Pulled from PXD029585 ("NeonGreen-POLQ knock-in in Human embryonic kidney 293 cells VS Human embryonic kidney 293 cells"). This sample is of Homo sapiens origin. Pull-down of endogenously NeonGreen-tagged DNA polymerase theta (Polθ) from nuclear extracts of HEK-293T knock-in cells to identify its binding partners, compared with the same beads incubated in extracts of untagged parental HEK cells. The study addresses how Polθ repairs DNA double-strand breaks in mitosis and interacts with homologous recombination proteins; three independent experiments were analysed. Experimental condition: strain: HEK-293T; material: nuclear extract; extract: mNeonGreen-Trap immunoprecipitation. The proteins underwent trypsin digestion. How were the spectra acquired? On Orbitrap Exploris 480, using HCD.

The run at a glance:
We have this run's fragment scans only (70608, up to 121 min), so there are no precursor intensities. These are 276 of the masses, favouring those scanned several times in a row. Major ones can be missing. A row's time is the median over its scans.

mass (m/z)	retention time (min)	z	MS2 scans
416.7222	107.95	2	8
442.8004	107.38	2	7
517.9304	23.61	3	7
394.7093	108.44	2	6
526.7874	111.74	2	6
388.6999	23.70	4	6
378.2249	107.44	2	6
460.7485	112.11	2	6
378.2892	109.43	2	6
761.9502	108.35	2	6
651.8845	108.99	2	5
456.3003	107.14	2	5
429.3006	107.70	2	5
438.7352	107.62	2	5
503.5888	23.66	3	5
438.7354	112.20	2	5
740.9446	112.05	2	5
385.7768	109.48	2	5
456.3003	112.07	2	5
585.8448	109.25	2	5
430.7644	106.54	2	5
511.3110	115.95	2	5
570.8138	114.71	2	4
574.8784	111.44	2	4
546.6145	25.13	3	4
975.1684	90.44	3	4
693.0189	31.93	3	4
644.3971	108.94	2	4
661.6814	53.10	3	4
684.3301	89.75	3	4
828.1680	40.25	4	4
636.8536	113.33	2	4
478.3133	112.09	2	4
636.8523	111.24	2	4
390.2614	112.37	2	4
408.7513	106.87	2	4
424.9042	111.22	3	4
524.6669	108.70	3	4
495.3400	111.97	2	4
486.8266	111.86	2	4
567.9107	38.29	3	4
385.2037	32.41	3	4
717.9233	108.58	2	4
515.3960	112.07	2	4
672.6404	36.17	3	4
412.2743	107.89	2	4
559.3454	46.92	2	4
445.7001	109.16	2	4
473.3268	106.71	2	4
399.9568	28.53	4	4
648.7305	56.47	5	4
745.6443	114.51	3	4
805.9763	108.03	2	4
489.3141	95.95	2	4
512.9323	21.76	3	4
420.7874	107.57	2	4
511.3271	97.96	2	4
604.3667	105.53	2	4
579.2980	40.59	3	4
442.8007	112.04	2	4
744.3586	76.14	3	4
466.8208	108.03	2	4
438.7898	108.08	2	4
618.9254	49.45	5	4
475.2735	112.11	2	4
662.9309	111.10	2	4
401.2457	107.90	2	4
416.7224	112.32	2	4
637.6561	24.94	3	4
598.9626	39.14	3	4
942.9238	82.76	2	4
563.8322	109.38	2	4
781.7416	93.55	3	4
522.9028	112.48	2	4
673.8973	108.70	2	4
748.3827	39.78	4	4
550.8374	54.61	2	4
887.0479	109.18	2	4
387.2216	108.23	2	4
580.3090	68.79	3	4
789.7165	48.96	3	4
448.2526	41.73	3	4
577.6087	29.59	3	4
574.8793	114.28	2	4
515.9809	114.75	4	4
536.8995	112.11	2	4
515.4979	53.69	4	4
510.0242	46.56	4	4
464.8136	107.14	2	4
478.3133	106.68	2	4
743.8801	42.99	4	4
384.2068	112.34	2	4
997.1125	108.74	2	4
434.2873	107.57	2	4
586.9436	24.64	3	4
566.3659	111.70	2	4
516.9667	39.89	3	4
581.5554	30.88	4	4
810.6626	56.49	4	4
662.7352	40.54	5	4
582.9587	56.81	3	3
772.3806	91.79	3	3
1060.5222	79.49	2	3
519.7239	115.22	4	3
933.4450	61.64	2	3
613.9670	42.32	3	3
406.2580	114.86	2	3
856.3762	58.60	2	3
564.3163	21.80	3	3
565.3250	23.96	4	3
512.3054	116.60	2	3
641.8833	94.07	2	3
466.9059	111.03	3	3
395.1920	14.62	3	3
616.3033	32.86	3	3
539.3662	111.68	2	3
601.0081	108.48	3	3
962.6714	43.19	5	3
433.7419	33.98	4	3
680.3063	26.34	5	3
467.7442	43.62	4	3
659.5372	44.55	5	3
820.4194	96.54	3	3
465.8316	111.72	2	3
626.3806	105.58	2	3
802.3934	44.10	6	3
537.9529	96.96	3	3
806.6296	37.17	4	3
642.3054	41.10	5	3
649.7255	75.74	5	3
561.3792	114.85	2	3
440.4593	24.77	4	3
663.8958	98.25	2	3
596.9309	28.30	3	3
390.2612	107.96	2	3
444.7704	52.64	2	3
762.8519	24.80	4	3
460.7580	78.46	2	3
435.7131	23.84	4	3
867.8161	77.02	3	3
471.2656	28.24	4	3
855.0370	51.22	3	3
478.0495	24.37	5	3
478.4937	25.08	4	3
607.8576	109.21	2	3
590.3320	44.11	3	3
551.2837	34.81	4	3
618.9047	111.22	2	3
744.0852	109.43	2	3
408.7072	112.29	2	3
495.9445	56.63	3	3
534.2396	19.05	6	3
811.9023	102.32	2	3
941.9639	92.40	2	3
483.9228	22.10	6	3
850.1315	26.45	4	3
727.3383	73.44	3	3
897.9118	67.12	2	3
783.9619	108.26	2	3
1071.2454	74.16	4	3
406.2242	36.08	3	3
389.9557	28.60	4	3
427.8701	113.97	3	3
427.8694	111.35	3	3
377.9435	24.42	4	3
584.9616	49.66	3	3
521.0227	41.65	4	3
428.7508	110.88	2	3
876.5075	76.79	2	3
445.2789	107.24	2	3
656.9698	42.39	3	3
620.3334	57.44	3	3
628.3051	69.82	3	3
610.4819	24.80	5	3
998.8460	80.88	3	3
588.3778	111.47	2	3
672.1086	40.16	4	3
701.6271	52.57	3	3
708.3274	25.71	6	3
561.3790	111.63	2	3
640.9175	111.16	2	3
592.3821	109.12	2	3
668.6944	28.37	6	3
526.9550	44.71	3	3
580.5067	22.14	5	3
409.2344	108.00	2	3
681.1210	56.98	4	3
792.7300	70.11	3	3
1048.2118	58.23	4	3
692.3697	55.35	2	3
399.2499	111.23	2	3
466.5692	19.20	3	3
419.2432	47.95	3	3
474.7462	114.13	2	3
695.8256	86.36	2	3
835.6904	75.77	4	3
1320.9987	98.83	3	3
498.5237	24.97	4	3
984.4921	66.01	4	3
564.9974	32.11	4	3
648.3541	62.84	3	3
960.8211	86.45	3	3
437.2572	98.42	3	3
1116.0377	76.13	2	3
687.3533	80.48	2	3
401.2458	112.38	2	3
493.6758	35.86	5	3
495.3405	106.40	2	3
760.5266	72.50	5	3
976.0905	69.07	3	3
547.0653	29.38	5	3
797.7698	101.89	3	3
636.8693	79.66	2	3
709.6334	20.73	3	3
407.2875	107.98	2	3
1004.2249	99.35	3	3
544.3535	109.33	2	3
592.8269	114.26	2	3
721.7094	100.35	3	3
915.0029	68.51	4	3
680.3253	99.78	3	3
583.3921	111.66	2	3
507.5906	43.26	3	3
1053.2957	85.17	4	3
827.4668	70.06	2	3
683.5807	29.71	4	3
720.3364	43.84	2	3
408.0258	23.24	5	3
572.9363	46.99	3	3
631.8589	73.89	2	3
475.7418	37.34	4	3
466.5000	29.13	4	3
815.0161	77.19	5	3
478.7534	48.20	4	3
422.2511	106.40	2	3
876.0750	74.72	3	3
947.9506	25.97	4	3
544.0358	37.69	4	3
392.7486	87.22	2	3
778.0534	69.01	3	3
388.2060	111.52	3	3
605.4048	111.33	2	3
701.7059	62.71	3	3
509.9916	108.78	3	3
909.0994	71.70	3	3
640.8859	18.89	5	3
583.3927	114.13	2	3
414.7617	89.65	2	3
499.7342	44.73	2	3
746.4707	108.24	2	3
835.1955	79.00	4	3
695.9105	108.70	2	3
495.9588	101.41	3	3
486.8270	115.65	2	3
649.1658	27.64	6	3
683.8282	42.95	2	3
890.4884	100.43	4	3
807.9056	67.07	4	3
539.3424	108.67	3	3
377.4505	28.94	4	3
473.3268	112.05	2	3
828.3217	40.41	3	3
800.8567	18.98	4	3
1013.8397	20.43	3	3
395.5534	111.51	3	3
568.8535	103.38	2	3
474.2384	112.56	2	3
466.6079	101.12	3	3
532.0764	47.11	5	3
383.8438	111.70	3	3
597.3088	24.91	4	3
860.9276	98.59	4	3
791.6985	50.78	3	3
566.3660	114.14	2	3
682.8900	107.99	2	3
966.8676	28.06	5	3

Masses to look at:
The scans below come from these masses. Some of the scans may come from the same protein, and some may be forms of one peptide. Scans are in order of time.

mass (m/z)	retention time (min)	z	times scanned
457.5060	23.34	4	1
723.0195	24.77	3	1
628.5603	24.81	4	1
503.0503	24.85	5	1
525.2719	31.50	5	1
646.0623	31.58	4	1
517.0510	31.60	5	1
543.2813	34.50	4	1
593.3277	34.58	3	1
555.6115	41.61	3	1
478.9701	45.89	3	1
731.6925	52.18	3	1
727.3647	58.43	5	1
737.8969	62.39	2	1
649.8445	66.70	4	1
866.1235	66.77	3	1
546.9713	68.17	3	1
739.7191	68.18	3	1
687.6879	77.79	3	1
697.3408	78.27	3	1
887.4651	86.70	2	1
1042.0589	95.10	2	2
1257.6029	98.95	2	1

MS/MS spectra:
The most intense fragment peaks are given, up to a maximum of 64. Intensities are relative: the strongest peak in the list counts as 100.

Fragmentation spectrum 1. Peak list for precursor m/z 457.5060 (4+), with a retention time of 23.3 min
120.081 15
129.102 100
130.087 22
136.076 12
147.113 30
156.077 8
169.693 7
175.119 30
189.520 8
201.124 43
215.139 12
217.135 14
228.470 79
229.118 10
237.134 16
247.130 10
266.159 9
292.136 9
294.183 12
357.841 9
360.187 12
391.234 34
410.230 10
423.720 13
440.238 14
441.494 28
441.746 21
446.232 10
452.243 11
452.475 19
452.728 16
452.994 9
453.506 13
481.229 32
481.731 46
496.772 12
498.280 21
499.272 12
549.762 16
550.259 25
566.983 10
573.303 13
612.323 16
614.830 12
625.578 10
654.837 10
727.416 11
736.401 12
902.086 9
Best candidate: KDLELHVHQAHKPFK (high, 99%)
Source protein: Zinc finger protein 516 (ZNF516, Q92618)
Assignments:
* 120.081 = imm. F
* 129.102 = y1-H2O
* 130.087 = y1-NH3
* 147.113 = y1
* 294.183 = y2
* 360.187 = b6-NH3++
* 391.234 = y3
* 410.230 = y10+++
* 496.772 = y8++
* 566.983 = y14+++
* 614.830 = y10++
* 654.837 = b11++
* 727.416 = y6
* 736.401 = b6

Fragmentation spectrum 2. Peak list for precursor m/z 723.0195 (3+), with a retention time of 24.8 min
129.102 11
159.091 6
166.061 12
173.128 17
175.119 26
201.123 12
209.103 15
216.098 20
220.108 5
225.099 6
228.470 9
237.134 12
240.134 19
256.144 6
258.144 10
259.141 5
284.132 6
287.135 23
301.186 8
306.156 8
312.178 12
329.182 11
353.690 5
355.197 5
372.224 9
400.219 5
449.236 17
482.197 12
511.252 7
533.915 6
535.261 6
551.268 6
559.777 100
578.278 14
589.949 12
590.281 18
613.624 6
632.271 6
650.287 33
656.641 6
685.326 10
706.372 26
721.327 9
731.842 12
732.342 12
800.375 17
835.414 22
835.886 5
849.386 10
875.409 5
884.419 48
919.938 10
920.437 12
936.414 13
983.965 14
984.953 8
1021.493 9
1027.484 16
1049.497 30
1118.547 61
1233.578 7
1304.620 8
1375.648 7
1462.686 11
Best candidate: LSGAAPAHSAADPWEKEHHR (high, 99%)
Source protein: Protein PIMREG (PIMREG, Q9BSJ6)
Assignments:
* 159.091 = imm. W
* 173.128 = a2
* 175.119 = y1
* 201.123 = b2
* 209.103 = internal-AH
* 216.098 = internal-SGA
* 225.099 = internal-HS
* 240.134 = b3-H2O
* 258.144 = b3
* 287.135 = internal-SGAA
* 301.186 = a4
* 306.156 = internal-PAH
* 312.178 = y2
* 329.182 = b4
* 353.690 = y5++
* 372.224 = a5
* 400.219 = b5
* 449.236 = y3
* 511.252 = y7++
* 535.261 = internal-PAHSAA
* 551.268 = y8-NH3++
* 559.777 = y8++
* 578.278 = y4
* 685.326 = y19+++
* 706.372 = y5
* 731.842 = y12++
* 732.342 = y12++ M+1
* 800.375 = y13++
* 835.414 = y6
* 835.886 = y14++
* 875.409 = y15-H2O++
* 884.419 = y15++
* 919.938 = y16++
* 920.437 = y16++ M+1
* 983.965 = y18++
* 1021.493 = y7
* 1027.484 = y19++
* 1049.497 = b12
* 1118.547 = y8
* 1233.578 = y9
* 1304.620 = y10
* 1375.648 = y11
* 1462.686 = y12

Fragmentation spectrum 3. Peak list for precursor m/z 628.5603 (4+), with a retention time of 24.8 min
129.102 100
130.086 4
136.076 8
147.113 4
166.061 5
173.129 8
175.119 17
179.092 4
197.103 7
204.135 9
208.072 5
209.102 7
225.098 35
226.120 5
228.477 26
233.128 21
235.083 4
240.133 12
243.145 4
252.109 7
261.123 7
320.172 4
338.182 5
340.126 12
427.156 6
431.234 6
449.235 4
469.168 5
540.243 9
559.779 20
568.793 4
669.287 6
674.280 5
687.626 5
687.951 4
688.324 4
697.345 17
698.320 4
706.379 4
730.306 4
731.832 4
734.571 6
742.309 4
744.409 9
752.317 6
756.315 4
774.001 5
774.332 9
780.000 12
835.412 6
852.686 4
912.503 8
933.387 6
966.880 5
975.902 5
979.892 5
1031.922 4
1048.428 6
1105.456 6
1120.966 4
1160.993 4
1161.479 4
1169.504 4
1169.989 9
Relative to scan 2, the neutral mass is about 344.18 Da heavier. Shared peaks include scan 2's y1, y3, y5, y6, y8++ and y12++. Shifted by that mass: scan 2's b5 to 744.409 (b8 here).
Best candidate: STRLSGAAPAHSAADPWEKEHHR (fairly high, 90%)
Source protein: Protein PIMREG (PIMREG, Q9BSJ6)
Assignments:
* 175.119 = y1
* 449.235 = y3
* 559.779 = y8++
* 568.793 = b12++
* 688.324 = y11++
* 697.345 = b15++
* 706.379 = y5
* 731.832 = y12++
* 744.409 = b8
* 835.412 = y6
* 912.503 = b10

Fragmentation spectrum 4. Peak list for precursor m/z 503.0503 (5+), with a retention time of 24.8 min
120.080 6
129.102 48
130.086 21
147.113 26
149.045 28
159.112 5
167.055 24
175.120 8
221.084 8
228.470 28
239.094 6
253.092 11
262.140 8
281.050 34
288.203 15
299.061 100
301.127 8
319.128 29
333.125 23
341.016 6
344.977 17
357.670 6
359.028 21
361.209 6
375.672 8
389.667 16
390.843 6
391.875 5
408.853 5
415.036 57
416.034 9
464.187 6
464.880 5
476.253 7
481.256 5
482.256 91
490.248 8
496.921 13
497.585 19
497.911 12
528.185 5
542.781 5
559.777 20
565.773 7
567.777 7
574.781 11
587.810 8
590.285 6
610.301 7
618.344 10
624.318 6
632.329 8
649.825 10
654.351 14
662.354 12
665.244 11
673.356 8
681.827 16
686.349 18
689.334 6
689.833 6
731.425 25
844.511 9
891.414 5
Compared with scan 2, the neutral mass is about 344.18 Da heavier. Recurring here: that scan's y1 and y8++. Shifted by that mass: scan 2's b4 to 673.356 (b7 here).
Best candidate: STRLSGAAPAHSAADPWEKEHHR (low, 60%)
Source protein: Protein PIMREG (PIMREG, Q9BSJ6), if the peptide is right
Assignments:
* 175.120 = y1
* 497.585 = b16+++
* 559.777 = y8++
* 673.356 = b7

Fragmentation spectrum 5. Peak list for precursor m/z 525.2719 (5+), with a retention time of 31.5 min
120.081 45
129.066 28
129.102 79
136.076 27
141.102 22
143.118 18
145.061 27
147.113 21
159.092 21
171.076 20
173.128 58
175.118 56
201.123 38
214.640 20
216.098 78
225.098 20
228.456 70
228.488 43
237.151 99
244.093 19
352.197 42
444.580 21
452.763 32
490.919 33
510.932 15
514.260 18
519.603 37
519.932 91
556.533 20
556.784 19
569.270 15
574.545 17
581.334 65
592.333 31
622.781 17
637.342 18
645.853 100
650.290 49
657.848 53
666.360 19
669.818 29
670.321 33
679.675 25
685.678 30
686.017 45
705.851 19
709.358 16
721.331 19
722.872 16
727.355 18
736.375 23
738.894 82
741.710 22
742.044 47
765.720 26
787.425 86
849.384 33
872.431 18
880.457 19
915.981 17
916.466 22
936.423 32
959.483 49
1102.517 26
Against scan 2, this peptide measures about 455.29 Da heavier. Shared peaks include that scan's b2 and y1. Moved by the same mass, divided by the ion's charge: scan 2's y5++ to 581.334 (y9++ here), y7++ to 738.894 (y11++ here), y8++ to 787.425 (y12++ here), y12++ to 959.483 (y16++ here).
Best candidate: LSGAAPAHSAADPWEKEHHRLSVR (high, 99%)
Source protein: Protein PIMREG (PIMREG, Q9BSJ6)
Assignments:
* 159.092 = imm. W
* 173.128 = a2
* 175.118 = y1
* 201.123 = b2
* 216.098 = internal-SGA
* 452.763 = y7++
* 581.334 = y9++
* 637.342 = y10-NH3++
* 645.853 = y10++
* 670.321 = internal-PWEKE
* 685.678 = y17+++
* 686.017 = y17+++ M+1
* 709.358 = y18+++
* 738.894 = y11++
* 741.710 = y19+++
* 742.044 = y19+++ M+1
* 787.425 = y12++
* 880.457 = y14++
* 915.981 = y15++
* 916.466 = b11-H2O
* 959.483 = y16++

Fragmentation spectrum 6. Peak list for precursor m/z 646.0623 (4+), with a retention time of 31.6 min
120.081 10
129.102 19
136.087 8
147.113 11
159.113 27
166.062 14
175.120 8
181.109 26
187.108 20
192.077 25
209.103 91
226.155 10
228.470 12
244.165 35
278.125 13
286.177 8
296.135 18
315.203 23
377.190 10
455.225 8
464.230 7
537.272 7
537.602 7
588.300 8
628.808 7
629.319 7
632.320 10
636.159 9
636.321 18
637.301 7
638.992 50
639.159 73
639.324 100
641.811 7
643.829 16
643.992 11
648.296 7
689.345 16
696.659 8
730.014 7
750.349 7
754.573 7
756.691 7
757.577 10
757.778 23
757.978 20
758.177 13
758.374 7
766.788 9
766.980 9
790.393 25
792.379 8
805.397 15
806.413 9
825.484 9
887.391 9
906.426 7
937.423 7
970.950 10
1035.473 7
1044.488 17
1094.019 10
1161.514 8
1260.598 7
Best candidate: AHSVVFESDGPRGSEVHTTSADAPK (high, 99%)
Source protein: Zinc finger protein 516 (ZNF516, Q92618)
Assignments:
* 120.081 = imm. F
* 129.102 = y1-H2O
* 147.113 = y1
* 181.109 = a2
* 209.103 = b2
* 226.155 = y2-H2O
* 244.165 = y2
* 278.125 = b3-H2O
* 286.177 = internal-SVV
* 296.135 = b3
* 315.203 = y3
* 377.190 = b4-H2O
* 455.225 = y9-H2O++
* 464.230 = y9++
* 537.272 = y16+++
* 537.602 = y16+++ M+1
* 588.300 = y6
* 641.811 = b12++
* 689.345 = y7
* 696.659 = y20+++
* 790.393 = y8
* 805.397 = y16++
* 906.426 = y18++
* 970.950 = y19++
* 1035.473 = y20-H2O++
* 1044.488 = y20++
* 1094.019 = y21++

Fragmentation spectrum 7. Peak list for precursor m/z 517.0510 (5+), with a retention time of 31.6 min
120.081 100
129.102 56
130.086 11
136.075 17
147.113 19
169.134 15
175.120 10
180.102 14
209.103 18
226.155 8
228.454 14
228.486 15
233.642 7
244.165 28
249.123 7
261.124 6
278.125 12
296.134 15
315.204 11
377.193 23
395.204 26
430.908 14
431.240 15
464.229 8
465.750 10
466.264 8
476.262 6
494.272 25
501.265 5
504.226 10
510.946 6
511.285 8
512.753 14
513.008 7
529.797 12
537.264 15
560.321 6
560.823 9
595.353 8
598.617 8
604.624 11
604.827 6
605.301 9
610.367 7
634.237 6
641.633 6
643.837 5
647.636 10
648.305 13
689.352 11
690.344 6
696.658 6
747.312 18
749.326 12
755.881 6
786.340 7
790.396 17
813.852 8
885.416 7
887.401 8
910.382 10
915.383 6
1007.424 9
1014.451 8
Same neutral mass as scan 6, in a different charge state and at about the same time. The peaks in common include that scan's y1, y2, y3, y7, y8, y9++, y16+++ and y20+++.
Best candidate: AHSVVFESDGPRGSEVHTTSADAPK (high, 99%)
Source protein: Zinc finger protein 516 (ZNF516, Q92618)
Assignments:
* 120.081 = imm. F
* 129.102 = y1-H2O
* 130.086 = y1-NH3
* 147.113 = y1
* 209.103 = b2
* 226.155 = y2-H2O
* 244.165 = y2
* 278.125 = b3-H2O
* 296.134 = b3
* 315.204 = y3
* 377.193 = b4-H2O
* 395.204 = b4
* 464.229 = y9++
* 476.262 = b5-H2O
* 494.272 = b5
* 501.265 = y5
* 537.264 = y16+++
* 604.624 = y18+++
* 647.636 = y19+++
* 689.352 = y7
* 696.658 = y20+++
* 790.396 = y8

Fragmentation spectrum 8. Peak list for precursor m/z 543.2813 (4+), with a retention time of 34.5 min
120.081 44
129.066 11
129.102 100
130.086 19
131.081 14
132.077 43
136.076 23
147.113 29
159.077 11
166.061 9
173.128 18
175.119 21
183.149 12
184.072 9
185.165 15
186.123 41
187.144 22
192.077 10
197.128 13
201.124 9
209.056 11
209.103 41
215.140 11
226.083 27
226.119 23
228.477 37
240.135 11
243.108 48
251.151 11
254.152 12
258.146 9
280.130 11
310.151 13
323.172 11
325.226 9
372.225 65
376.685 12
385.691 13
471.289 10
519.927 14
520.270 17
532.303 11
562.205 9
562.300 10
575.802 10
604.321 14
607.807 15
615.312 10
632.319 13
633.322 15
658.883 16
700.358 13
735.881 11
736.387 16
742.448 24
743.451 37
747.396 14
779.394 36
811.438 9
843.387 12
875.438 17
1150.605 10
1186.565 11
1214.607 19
Best candidate: NQVGTISAGKPM[+15.9949]FSHQVPQK (fairly high, 90%)
Source protein: Constitutive coactivator of PPAR-gamma-like protein 2 (FAM120C, Q9NX05)
Assignments:
* 120.081 = imm. F
* 129.102 = y1-H2O
* 130.086 = y1-NH3
* 147.113 = y1
* 226.083 = b2-NH3
* 243.108 = b2
* 258.146 = y2-NH3
* 372.225 = y3
* 471.289 = y4
* 519.927 = y14+++
* 575.802 = y10-CH4SO++
* 607.807 = y10++
* 700.358 = b7
* 735.881 = y13++
* 736.387 = y13++ M+1
* 747.396 = y14-CH4SO++
* 779.394 = y14++
* 1150.605 = y10-CH4SO
* 1214.607 = y10

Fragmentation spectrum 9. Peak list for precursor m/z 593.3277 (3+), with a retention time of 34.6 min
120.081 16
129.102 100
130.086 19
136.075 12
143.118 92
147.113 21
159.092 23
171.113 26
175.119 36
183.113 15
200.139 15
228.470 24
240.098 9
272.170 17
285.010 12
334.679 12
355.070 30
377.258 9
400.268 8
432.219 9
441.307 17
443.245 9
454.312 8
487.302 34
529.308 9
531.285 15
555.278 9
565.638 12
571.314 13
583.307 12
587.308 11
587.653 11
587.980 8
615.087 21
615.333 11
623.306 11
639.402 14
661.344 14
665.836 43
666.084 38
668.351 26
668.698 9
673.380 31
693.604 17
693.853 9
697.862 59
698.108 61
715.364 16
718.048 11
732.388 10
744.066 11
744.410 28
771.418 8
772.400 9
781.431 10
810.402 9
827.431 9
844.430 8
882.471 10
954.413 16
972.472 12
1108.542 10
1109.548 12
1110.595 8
Best candidate: RAILGQQETLHVQER (fairly high, 90%)
Source protein: Mitochondrial adenyl nucleotide antiporter SLC25A23 (SLC25A23, Q9BV35)
Assignments:
* 175.119 = y1
* 334.679 = y5++
* 432.219 = y3
* 454.312 = b4
* 531.285 = y4
* 587.653 = parent-NH3+++
* 615.333 = b11-H2O++
* 639.402 = b6
* 668.351 = y5
* 781.431 = y6
* 882.471 = y7
Probable second peptide in the scan: LGLKETQNM[+15.9949]AWSKPR [z=3] - b2 171.113, y2 272.170, y3 400.268, y4 487.302, y5 673.380, y6 744.410

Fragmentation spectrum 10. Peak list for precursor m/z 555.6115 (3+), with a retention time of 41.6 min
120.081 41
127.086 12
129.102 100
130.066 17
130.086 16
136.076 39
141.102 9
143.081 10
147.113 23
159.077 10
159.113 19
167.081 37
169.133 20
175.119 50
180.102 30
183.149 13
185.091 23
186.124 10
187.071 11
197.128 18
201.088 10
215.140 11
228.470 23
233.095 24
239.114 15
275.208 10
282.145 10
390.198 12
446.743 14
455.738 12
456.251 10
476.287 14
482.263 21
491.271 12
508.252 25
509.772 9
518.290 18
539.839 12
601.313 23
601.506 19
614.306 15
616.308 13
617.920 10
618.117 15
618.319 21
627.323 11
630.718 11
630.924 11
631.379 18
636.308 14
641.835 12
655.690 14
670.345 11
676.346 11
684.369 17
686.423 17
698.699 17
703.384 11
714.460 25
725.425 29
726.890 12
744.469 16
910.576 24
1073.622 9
Best candidate: none found

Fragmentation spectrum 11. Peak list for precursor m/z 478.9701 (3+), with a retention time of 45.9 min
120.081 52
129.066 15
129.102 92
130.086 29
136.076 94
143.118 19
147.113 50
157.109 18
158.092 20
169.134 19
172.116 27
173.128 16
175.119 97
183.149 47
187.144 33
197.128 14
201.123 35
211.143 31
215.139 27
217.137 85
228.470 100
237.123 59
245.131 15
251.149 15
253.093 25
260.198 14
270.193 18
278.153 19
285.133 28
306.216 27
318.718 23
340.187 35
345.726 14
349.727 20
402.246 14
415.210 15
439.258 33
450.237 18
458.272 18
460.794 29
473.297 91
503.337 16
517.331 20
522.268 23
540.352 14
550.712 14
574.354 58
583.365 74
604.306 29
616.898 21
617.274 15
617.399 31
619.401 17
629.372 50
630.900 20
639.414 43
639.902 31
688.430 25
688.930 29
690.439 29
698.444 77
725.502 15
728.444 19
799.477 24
Best candidate: RLPLRAVNLNLR (high, 99%)
Source protein: Protein PIMREG (PIMREG, Q9BSJ6)
Assignments:
* 157.109 = y1-H2O
* 158.092 = y1-NH3
* 175.119 = y1
* 270.193 = b2
* 318.718 = b5++
* 345.726 = b6-NH3++
* 402.246 = y3
* 460.794 = b8++
* 473.297 = parent-NH3+++
* 517.331 = b9++
* 574.354 = b10++
* 583.365 = y10++
* 619.401 = b5-NH3
* 629.372 = y5
* 630.900 = b11++
* 639.902 = y11++
* 690.439 = b6-NH3
* 728.444 = y6
* 799.477 = y7

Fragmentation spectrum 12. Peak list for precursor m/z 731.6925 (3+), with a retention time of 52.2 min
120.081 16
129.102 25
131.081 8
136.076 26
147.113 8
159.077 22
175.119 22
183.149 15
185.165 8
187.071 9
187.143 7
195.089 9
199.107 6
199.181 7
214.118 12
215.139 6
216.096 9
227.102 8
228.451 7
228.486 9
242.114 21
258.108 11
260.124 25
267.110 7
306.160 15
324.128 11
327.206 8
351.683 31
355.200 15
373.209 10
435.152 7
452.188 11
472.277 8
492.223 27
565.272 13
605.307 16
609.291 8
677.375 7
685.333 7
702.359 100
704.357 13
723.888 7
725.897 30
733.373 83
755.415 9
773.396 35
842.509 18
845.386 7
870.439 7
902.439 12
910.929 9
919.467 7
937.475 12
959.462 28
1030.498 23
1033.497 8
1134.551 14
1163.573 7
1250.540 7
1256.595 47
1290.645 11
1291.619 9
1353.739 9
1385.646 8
Best candidate: TGTLIQGHEPEAGEAPLGEMR (high, 99%)
Source protein: Zinc finger protein 516 (ZNF516, Q92618)
Assignments:
* 131.081 = a2
* 159.077 = b2
* 175.119 = y1
* 187.071 = internal-GE
* 187.143 = internal-TL-CO
* 195.089 = internal-GH
* 199.107 = internal-EP-CO
* 215.139 = internal-TL
* 227.102 = internal-EP
* 242.114 = b3-H2O
* 258.108 = internal-EAG
* 260.124 = b3
* 267.110 = internal-HE
* 306.160 = y2
* 324.128 = internal-GHE
* 351.683 = y6++
* 355.200 = b4-H2O
* 373.209 = b4
* 452.188 = internal-QGHE
* 492.223 = y4
* 605.307 = y5
* 609.291 = b12-NH3++
* 685.333 = y6-NH3
* 702.359 = y6
* 773.396 = y7
* 845.386 = y16-H2O++
* 902.439 = y8
* 910.929 = y17++
* 919.467 = b9-H2O
* 937.475 = b9
* 959.462 = y9
* 1030.498 = y10
* 1163.573 = b11
* 1256.595 = y12
* 1291.619 = b13
* 1385.646 = y13

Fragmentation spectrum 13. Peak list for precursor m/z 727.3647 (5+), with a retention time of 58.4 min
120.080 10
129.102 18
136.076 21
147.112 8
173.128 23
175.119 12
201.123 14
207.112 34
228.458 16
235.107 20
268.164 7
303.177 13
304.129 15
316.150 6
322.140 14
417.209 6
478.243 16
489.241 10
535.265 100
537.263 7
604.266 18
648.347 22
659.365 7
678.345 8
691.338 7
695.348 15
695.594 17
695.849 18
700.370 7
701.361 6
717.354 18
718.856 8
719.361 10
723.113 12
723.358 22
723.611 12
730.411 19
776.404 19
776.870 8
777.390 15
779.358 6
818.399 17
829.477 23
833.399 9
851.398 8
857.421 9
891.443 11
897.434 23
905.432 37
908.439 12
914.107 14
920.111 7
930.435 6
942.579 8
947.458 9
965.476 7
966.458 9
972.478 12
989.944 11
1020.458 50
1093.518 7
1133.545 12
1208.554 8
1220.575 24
Best candidate: SLQHQEQLEDSKELQPVVSHQETSVGALGSLCR (fairly high, 90%)
Source protein: Protein PIMREG (PIMREG, Q9BSJ6)
Assignments:
* 173.128 = a2
* 175.119 = y1
* 201.123 = b2
* 304.129 = internal-SLC
* 478.243 = y4
* 535.265 = y5
* 648.347 = y6
* 776.404 = y8
* 776.870 = b13++
* 833.399 = b14++
* 851.398 = b7
* 857.421 = b22+++
* 897.434 = b15++
* 920.111 = b24+++
* 947.458 = b8-NH3
* 1093.518 = b9
* 1208.554 = b10
Probable second peptide in the scan: SFSLDSTIDADQR [z=2] - b2 235.107, y2 303.177, b3 322.140, y4 489.241, y5 604.266, y6 717.354, y7 818.399, y8 905.432, y9 1020.458, y10 1133.545, y11 1220.575

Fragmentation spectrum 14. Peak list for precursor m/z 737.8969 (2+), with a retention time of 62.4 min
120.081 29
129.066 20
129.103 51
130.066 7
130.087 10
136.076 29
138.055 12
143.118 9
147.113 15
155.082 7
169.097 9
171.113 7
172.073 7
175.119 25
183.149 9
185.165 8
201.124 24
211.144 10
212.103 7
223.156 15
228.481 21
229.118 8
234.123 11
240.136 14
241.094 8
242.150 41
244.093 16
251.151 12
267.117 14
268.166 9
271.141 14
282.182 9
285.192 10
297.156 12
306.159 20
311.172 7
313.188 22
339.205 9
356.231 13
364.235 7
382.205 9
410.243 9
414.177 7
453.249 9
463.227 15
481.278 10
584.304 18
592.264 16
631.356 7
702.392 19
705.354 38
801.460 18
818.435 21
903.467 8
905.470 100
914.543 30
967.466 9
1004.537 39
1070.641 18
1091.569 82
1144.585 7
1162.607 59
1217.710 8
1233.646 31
Best candidate: AGIAASVSILENSSR (high, 99%)
Source protein: Zinc finger protein 516 (ZNF516, Q92618)
Assignments:
* 129.066 = b2
* 143.118 = internal-GI-CO
* 171.113 = internal-GI
* 175.119 = y1
* 201.124 = internal-SI
* 242.150 = b3
* 244.093 = internal-EN
* 285.192 = a4
* 313.188 = b4
* 453.249 = b6-H2O
* 463.227 = y4
* 592.264 = y5
* 705.354 = y6
* 818.435 = y7
* 905.470 = y8
* 1004.537 = y9
* 1091.569 = y10
* 1162.607 = y11
* 1233.646 = y12

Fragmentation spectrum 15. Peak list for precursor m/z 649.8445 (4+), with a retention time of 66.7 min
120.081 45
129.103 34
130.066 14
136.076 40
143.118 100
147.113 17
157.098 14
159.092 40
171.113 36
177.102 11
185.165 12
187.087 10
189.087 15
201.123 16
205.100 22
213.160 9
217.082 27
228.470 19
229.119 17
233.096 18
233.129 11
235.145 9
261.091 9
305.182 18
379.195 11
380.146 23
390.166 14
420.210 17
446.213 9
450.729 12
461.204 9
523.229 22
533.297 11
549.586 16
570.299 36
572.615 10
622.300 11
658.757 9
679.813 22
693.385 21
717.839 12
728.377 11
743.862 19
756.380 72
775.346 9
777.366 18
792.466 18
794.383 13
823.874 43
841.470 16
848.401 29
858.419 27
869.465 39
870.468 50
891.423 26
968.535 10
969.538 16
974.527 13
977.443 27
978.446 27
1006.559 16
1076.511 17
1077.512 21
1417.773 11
Best candidate: AVSEYVSSIKDPSNLDVVGKDVFK (fairly high, 90%)
Source protein: Constitutive coactivator of PPAR-gamma-like protein 2 (FAM120C, Q9NX05)
Assignments:
* 120.081 = imm. F
* 129.103 = y1-H2O
* 136.076 = imm. Y
* 143.118 = a2
* 147.113 = y1
* 171.113 = b2
* 380.146 = internal-SEY
* 792.466 = y7
* 974.527 = y18++
* 1006.559 = y9
* 1417.773 = y13

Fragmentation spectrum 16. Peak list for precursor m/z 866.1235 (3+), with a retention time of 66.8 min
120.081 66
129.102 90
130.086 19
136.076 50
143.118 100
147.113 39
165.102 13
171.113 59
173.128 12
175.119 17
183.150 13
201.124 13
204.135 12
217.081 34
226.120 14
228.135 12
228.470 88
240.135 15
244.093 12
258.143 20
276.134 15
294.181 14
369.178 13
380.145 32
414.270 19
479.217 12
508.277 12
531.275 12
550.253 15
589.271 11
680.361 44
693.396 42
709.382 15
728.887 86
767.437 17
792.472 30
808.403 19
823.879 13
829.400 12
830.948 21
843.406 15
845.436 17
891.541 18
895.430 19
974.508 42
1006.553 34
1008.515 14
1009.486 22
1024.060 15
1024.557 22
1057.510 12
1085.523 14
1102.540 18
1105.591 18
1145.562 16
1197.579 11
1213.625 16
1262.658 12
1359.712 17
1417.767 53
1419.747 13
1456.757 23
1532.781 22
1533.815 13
The same neutral mass as scan 15, in a different charge state and at about the same time. Recurring here: that scan's b2, y1, y7, y9, y13 and y18++.
Best candidate: AVSEYVSSIKDPSNLDVVGKDVFK (high, 99%)
Source protein: Constitutive coactivator of PPAR-gamma-like protein 2 (FAM120C, Q9NX05)
Assignments:
* 120.081 = imm. F
* 129.102 = y1-H2O
* 130.086 = y1-NH3
* 136.076 = imm. Y
* 143.118 = a2
* 147.113 = y1
* 171.113 = b2
* 173.128 = internal-SI-CO
* 201.124 = internal-SI
* 217.081 = internal-SE
* 228.135 = internal-NL
* 240.135 = b3-H2O
* 258.143 = b3
* 294.181 = y2
* 369.178 = b4-H2O
* 380.145 = internal-SEY
* 479.217 = internal-VSEY
* 508.277 = y4
* 550.253 = b5
* 693.396 = y6
* 709.382 = y13++
* 792.472 = y7
* 830.948 = y15++
* 891.541 = y8
* 974.508 = y18++
* 1006.553 = y9
* 1024.060 = y19++
* 1024.557 = y19++ M+1
* 1102.540 = b21++
* 1105.591 = y20++
* 1213.625 = y22++
* 1417.767 = y13
* 1532.781 = y14

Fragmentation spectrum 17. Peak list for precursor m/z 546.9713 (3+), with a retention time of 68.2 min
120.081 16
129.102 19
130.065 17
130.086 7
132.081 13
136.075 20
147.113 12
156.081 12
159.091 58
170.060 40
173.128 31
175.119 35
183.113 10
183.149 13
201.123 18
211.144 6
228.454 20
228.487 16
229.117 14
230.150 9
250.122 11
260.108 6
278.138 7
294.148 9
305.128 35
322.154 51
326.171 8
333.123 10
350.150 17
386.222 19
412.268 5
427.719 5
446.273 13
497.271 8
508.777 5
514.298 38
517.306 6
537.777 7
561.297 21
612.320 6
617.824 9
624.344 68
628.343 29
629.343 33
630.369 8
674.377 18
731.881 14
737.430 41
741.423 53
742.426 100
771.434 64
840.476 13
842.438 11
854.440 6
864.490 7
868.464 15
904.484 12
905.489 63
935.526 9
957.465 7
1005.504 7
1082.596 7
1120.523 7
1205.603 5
Best candidate: RALAPDLMPLDLSAR (high, 99%)
Source protein: Zinc finger protein 516 (ZNF516, Q92618)
Assignments:
* 175.119 = y1
* 326.171 = internal-PDL
* 386.222 = y7++
* 412.268 = b4
* 446.273 = y4
* 561.297 = y5
* 624.344 = b6
* 674.377 = y6
* 737.430 = b7
* 771.434 = y7
* 840.476 = a8
* 868.464 = b8
Probable second peptide in the scan: SLNNQFASFIDKVR [z=3] - b2 201.123, y4 517.306, y7 864.490, y8 935.526, y9 1082.596

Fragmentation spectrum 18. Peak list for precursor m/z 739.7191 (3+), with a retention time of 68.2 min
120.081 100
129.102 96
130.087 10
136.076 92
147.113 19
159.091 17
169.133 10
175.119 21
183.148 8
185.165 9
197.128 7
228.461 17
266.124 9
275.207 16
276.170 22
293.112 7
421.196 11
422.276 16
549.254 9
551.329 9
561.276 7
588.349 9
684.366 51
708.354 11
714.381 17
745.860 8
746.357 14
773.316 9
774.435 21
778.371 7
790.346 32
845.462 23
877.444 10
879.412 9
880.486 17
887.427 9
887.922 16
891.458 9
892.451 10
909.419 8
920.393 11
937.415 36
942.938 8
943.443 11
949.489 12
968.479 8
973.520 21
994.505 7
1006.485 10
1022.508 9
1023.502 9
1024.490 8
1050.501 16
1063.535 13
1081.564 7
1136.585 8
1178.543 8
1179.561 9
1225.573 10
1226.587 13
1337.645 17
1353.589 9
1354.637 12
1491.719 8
Best candidate: RVAELDPVNSYQAWQLATR (high, 99%)
Source protein: Zinc finger protein 516 (ZNF516, Q92618)
Assignments:
* 120.081 = b2-NH3++
* 136.076 = imm. Y
* 159.091 = imm. W
* 169.133 = internal-PV-CO
* 175.119 = y1
* 197.128 = internal-PV
* 276.170 = y2
* 551.329 = b5-H2O
* 588.349 = y5
* 684.366 = b6
* 774.435 = y6
* 845.462 = y7
* 880.486 = b8
* 973.520 = y8
* 1022.508 = y18-NH3++
* 1081.564 = b10
* 1136.585 = y9
* 1337.645 = y11
Probable second peptide in the scan: NDQRFEFLQPWHQYNAYYEFKK [z=4] - y1 147.113, y2 275.207, y3 422.276, y5 714.381, b6 790.346, y6 877.444, b7 937.415, b8 1050.501

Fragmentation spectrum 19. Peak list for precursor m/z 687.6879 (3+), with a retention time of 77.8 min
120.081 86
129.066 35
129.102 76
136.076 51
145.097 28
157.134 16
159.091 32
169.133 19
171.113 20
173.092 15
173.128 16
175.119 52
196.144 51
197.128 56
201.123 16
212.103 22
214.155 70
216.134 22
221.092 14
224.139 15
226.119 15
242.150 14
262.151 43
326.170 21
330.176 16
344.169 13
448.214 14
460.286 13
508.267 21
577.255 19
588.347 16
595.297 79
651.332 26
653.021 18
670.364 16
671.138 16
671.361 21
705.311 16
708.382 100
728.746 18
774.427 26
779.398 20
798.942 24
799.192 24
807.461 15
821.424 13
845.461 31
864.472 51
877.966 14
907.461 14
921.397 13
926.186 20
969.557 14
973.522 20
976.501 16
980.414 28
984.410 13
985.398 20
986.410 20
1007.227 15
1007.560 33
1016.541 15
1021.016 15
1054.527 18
Against scan 18, the neutral mass is about 156.09 Da lighter. The peaks in common include scan 18's y1, y5, y6, y7 and y8.
Best candidate: VAELDPVNSYQAWQLATR (fairly high, 90%)
Source protein: Zinc finger protein 516 (ZNF516, Q92618)
Assignments:
* 136.076 = imm. Y
* 159.091 = imm. W
* 171.113 = b2
* 175.119 = y1
* 330.176 = y3-NH3
* 460.286 = y4
* 588.347 = y5
* 774.427 = y6
* 845.461 = y7
* 973.522 = y8

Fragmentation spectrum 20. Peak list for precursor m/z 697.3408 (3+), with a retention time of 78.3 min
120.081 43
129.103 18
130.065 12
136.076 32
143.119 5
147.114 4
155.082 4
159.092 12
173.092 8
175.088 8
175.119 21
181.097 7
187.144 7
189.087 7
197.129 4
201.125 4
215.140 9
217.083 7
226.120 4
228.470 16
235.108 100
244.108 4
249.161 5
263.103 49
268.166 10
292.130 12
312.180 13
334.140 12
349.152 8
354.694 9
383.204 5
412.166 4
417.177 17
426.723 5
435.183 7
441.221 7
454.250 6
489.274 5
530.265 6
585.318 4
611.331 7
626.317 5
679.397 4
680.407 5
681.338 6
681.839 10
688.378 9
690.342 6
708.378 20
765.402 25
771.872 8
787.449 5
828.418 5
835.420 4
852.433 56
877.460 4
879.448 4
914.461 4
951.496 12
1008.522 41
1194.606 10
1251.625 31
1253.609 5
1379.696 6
Best candidate: DFATLYQGWGVSGPGLEHR (high, 99%)
Source protein: Zinc finger protein 516 (ZNF516, Q92618)
Assignments:
* 120.081 = imm. F
* 136.076 = imm. Y
* 155.082 = internal-GP
* 159.092 = imm. W
* 173.092 = internal-AT
* 175.119 = y1
* 187.144 = internal-TL-CO
* 197.129 = internal-TL-H2O
* 215.140 = internal-TL
* 235.108 = a2
* 244.108 = internal-GW
* 263.103 = b2
* 268.166 = internal-PGL
* 292.130 = internal-YQ
* 312.180 = y2
* 334.140 = b3
* 349.152 = internal-YQG
* 354.694 = y6++
* 383.204 = y7++
* 417.177 = b4-H2O
* 426.723 = y8++
* 435.183 = b4
* 441.221 = y3
* 530.265 = b5-H2O
* 611.331 = y5
* 626.317 = y12++
* 681.338 = y13-H2O++
* 681.839 = y13-NH3++
* 690.342 = y13++
* 708.378 = y6
* 765.402 = y7
* 771.872 = y14++
* 828.418 = y15++
* 852.433 = y8
* 914.461 = y17++
* 951.496 = y9
* 1008.522 = y10
* 1194.606 = y11
* 1251.625 = y12
* 1379.696 = y13

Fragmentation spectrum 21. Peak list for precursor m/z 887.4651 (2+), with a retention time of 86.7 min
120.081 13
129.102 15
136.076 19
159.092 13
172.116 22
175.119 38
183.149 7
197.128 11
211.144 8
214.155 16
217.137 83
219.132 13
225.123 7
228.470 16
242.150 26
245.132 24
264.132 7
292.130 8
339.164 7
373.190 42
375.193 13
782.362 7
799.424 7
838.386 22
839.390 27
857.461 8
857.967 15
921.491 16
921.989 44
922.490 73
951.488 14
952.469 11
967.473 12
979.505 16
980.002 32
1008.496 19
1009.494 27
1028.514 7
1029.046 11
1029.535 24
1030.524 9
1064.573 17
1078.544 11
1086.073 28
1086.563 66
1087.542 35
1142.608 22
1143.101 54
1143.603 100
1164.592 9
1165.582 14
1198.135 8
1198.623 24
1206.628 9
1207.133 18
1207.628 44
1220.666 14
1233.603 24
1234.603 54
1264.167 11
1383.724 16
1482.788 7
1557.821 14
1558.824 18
Best candidate: QYVYGVLFSLAETQR (fairly high, 90%)
Source protein: Constitutive coactivator of PPAR-gamma-like protein 2 (FAM120C, Q9NX05)
Assignments:
* 120.081 = imm. F
* 136.076 = imm. Y
* 175.119 = y1
* 264.132 = a2
* 292.130 = b2
* 373.190 = b3-H2O
* 951.488 = y8
* 1064.573 = y9
* 1220.666 = y11
* 1383.724 = y12
* 1482.788 = y13

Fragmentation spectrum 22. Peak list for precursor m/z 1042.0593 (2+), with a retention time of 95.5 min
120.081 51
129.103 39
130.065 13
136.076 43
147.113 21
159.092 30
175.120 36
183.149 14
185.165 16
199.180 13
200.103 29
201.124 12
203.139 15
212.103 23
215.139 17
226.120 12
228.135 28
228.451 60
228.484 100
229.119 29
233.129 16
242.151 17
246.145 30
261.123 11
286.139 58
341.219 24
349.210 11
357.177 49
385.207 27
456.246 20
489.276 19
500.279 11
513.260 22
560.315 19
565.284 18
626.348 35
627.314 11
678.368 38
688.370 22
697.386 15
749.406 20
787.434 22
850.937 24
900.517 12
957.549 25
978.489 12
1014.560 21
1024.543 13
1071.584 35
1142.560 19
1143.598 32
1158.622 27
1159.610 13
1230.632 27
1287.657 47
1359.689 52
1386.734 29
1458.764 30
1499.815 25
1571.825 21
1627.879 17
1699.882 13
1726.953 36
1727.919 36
Best candidate: no reliable match

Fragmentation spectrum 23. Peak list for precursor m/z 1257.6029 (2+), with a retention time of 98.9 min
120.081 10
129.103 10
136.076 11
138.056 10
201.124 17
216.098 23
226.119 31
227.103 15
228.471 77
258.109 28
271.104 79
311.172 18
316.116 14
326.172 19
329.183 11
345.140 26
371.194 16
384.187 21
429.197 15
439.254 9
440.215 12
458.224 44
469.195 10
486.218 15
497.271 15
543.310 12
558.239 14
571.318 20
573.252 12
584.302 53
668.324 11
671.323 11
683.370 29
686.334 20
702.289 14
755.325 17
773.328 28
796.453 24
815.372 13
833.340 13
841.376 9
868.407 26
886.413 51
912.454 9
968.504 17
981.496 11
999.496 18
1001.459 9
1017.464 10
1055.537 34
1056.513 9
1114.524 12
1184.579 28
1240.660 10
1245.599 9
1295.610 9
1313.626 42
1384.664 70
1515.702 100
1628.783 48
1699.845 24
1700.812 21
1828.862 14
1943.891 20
Best candidate: LSQELDEAIMAEESGDIVSLIHD (high, 99%)
Source protein: a variant or close relative of Protein PIMREG (PIMREG, Q9BSJ6)
Assignments:
* 201.124 = b2
* 216.098 = internal-SQ
* 258.109 = internal-QE
* 271.104 = y2
* 311.172 = b3-H2O
* 316.116 = internal-DEA
* 329.183 = b3
* 345.140 = internal-SQE
* 371.194 = internal-QEL
* 384.187 = y3
* 429.197 = internal-LDEA
* 440.215 = b4-H2O
* 458.224 = b4
* 486.218 = internal-QELD
* 497.271 = y4
* 584.302 = y5
* 668.324 = b6-H2O
* 683.370 = y6
* 686.334 = b6
* 796.453 = y7
* 815.372 = b7
* 868.407 = b8-H2O
* 886.413 = b8
* 968.504 = y9
* 981.496 = b9-H2O
* 999.496 = b9
* 1055.537 = y10
* 1184.579 = y11
* 1295.610 = y12-H2O
* 1313.626 = y12
* 1384.664 = y13
* 1515.702 = y14
* 1628.783 = y15
* 1828.862 = y17
* 1943.891 = y18

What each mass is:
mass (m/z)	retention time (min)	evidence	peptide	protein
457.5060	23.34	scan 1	KDLELHVHQAHKPFK	ZNF516
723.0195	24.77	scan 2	LSGAAPAHSAADPWEKEHHR	PIMREG
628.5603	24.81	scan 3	STRLSGAAPAHSAADPWEKEHHR	PIMREG
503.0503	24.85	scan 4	STRLSGAAPAHSAADPWEKEHHR (uncertain)	PIMREG, if the peptide is right
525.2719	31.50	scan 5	LSGAAPAHSAADPWEKEHHRLSVR	PIMREG
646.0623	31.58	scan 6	AHSVVFESDGPRGSEVHTTSADAPK	ZNF516
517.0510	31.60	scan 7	AHSVVFESDGPRGSEVHTTSADAPK	ZNF516
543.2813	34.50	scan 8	NQVGTISAGKPM[+15.9949]FSHQVPQK	FAM120C
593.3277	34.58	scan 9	RAILGQQETLHVQER	SLC25A23
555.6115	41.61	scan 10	unknown	-
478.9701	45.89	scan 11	RLPLRAVNLNLR	PIMREG
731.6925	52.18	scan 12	TGTLIQGHEPEAGEAPLGEMR	ZNF516
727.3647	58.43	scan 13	SLQHQEQLEDSKELQPVVSHQETSVGALGSLCR	PIMREG
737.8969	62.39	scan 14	AGIAASVSILENSSR	ZNF516
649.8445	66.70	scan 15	AVSEYVSSIKDPSNLDVVGKDVFK	FAM120C
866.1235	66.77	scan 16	AVSEYVSSIKDPSNLDVVGKDVFK	FAM120C
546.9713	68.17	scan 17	RALAPDLMPLDLSAR	ZNF516
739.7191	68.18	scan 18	RVAELDPVNSYQAWQLATR	ZNF516
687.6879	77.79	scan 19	VAELDPVNSYQAWQLATR	ZNF516
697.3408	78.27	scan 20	DFATLYQGWGVSGPGLEHR	ZNF516
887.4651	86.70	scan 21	QYVYGVLFSLAETQR	FAM120C
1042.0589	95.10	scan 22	unknown	-
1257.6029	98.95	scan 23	LSQELDEAIMAEESGDIVSLIHD	a variant or close relative of PIMREG

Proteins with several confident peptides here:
- Scans 1, 6, 7, 12, 14, 17, 18, 19 and 20: 8 peptides of Zinc finger protein 516 (ZNF516, Q92618). These scans cover residues 86-106, 187-201, 406-424, 644-658, 724-738, 1068-1086 and 1119-1143 of its 1163 residues.
- Scans 2, 3, 5, 11, 13 and 23: 6 peptides of Protein PIMREG (PIMREG, Q9BSJ6) or of its close relatives. Scan 4 may belong here too.
- Scans 8, 15, 16 and 21: 3 peptides of Constitutive coactivator of PPAR-gamma-like protein 2 (FAM120C, Q9NX05). These scans cover residues 360-383, 434-453 and 659-673 of its 1096 residues.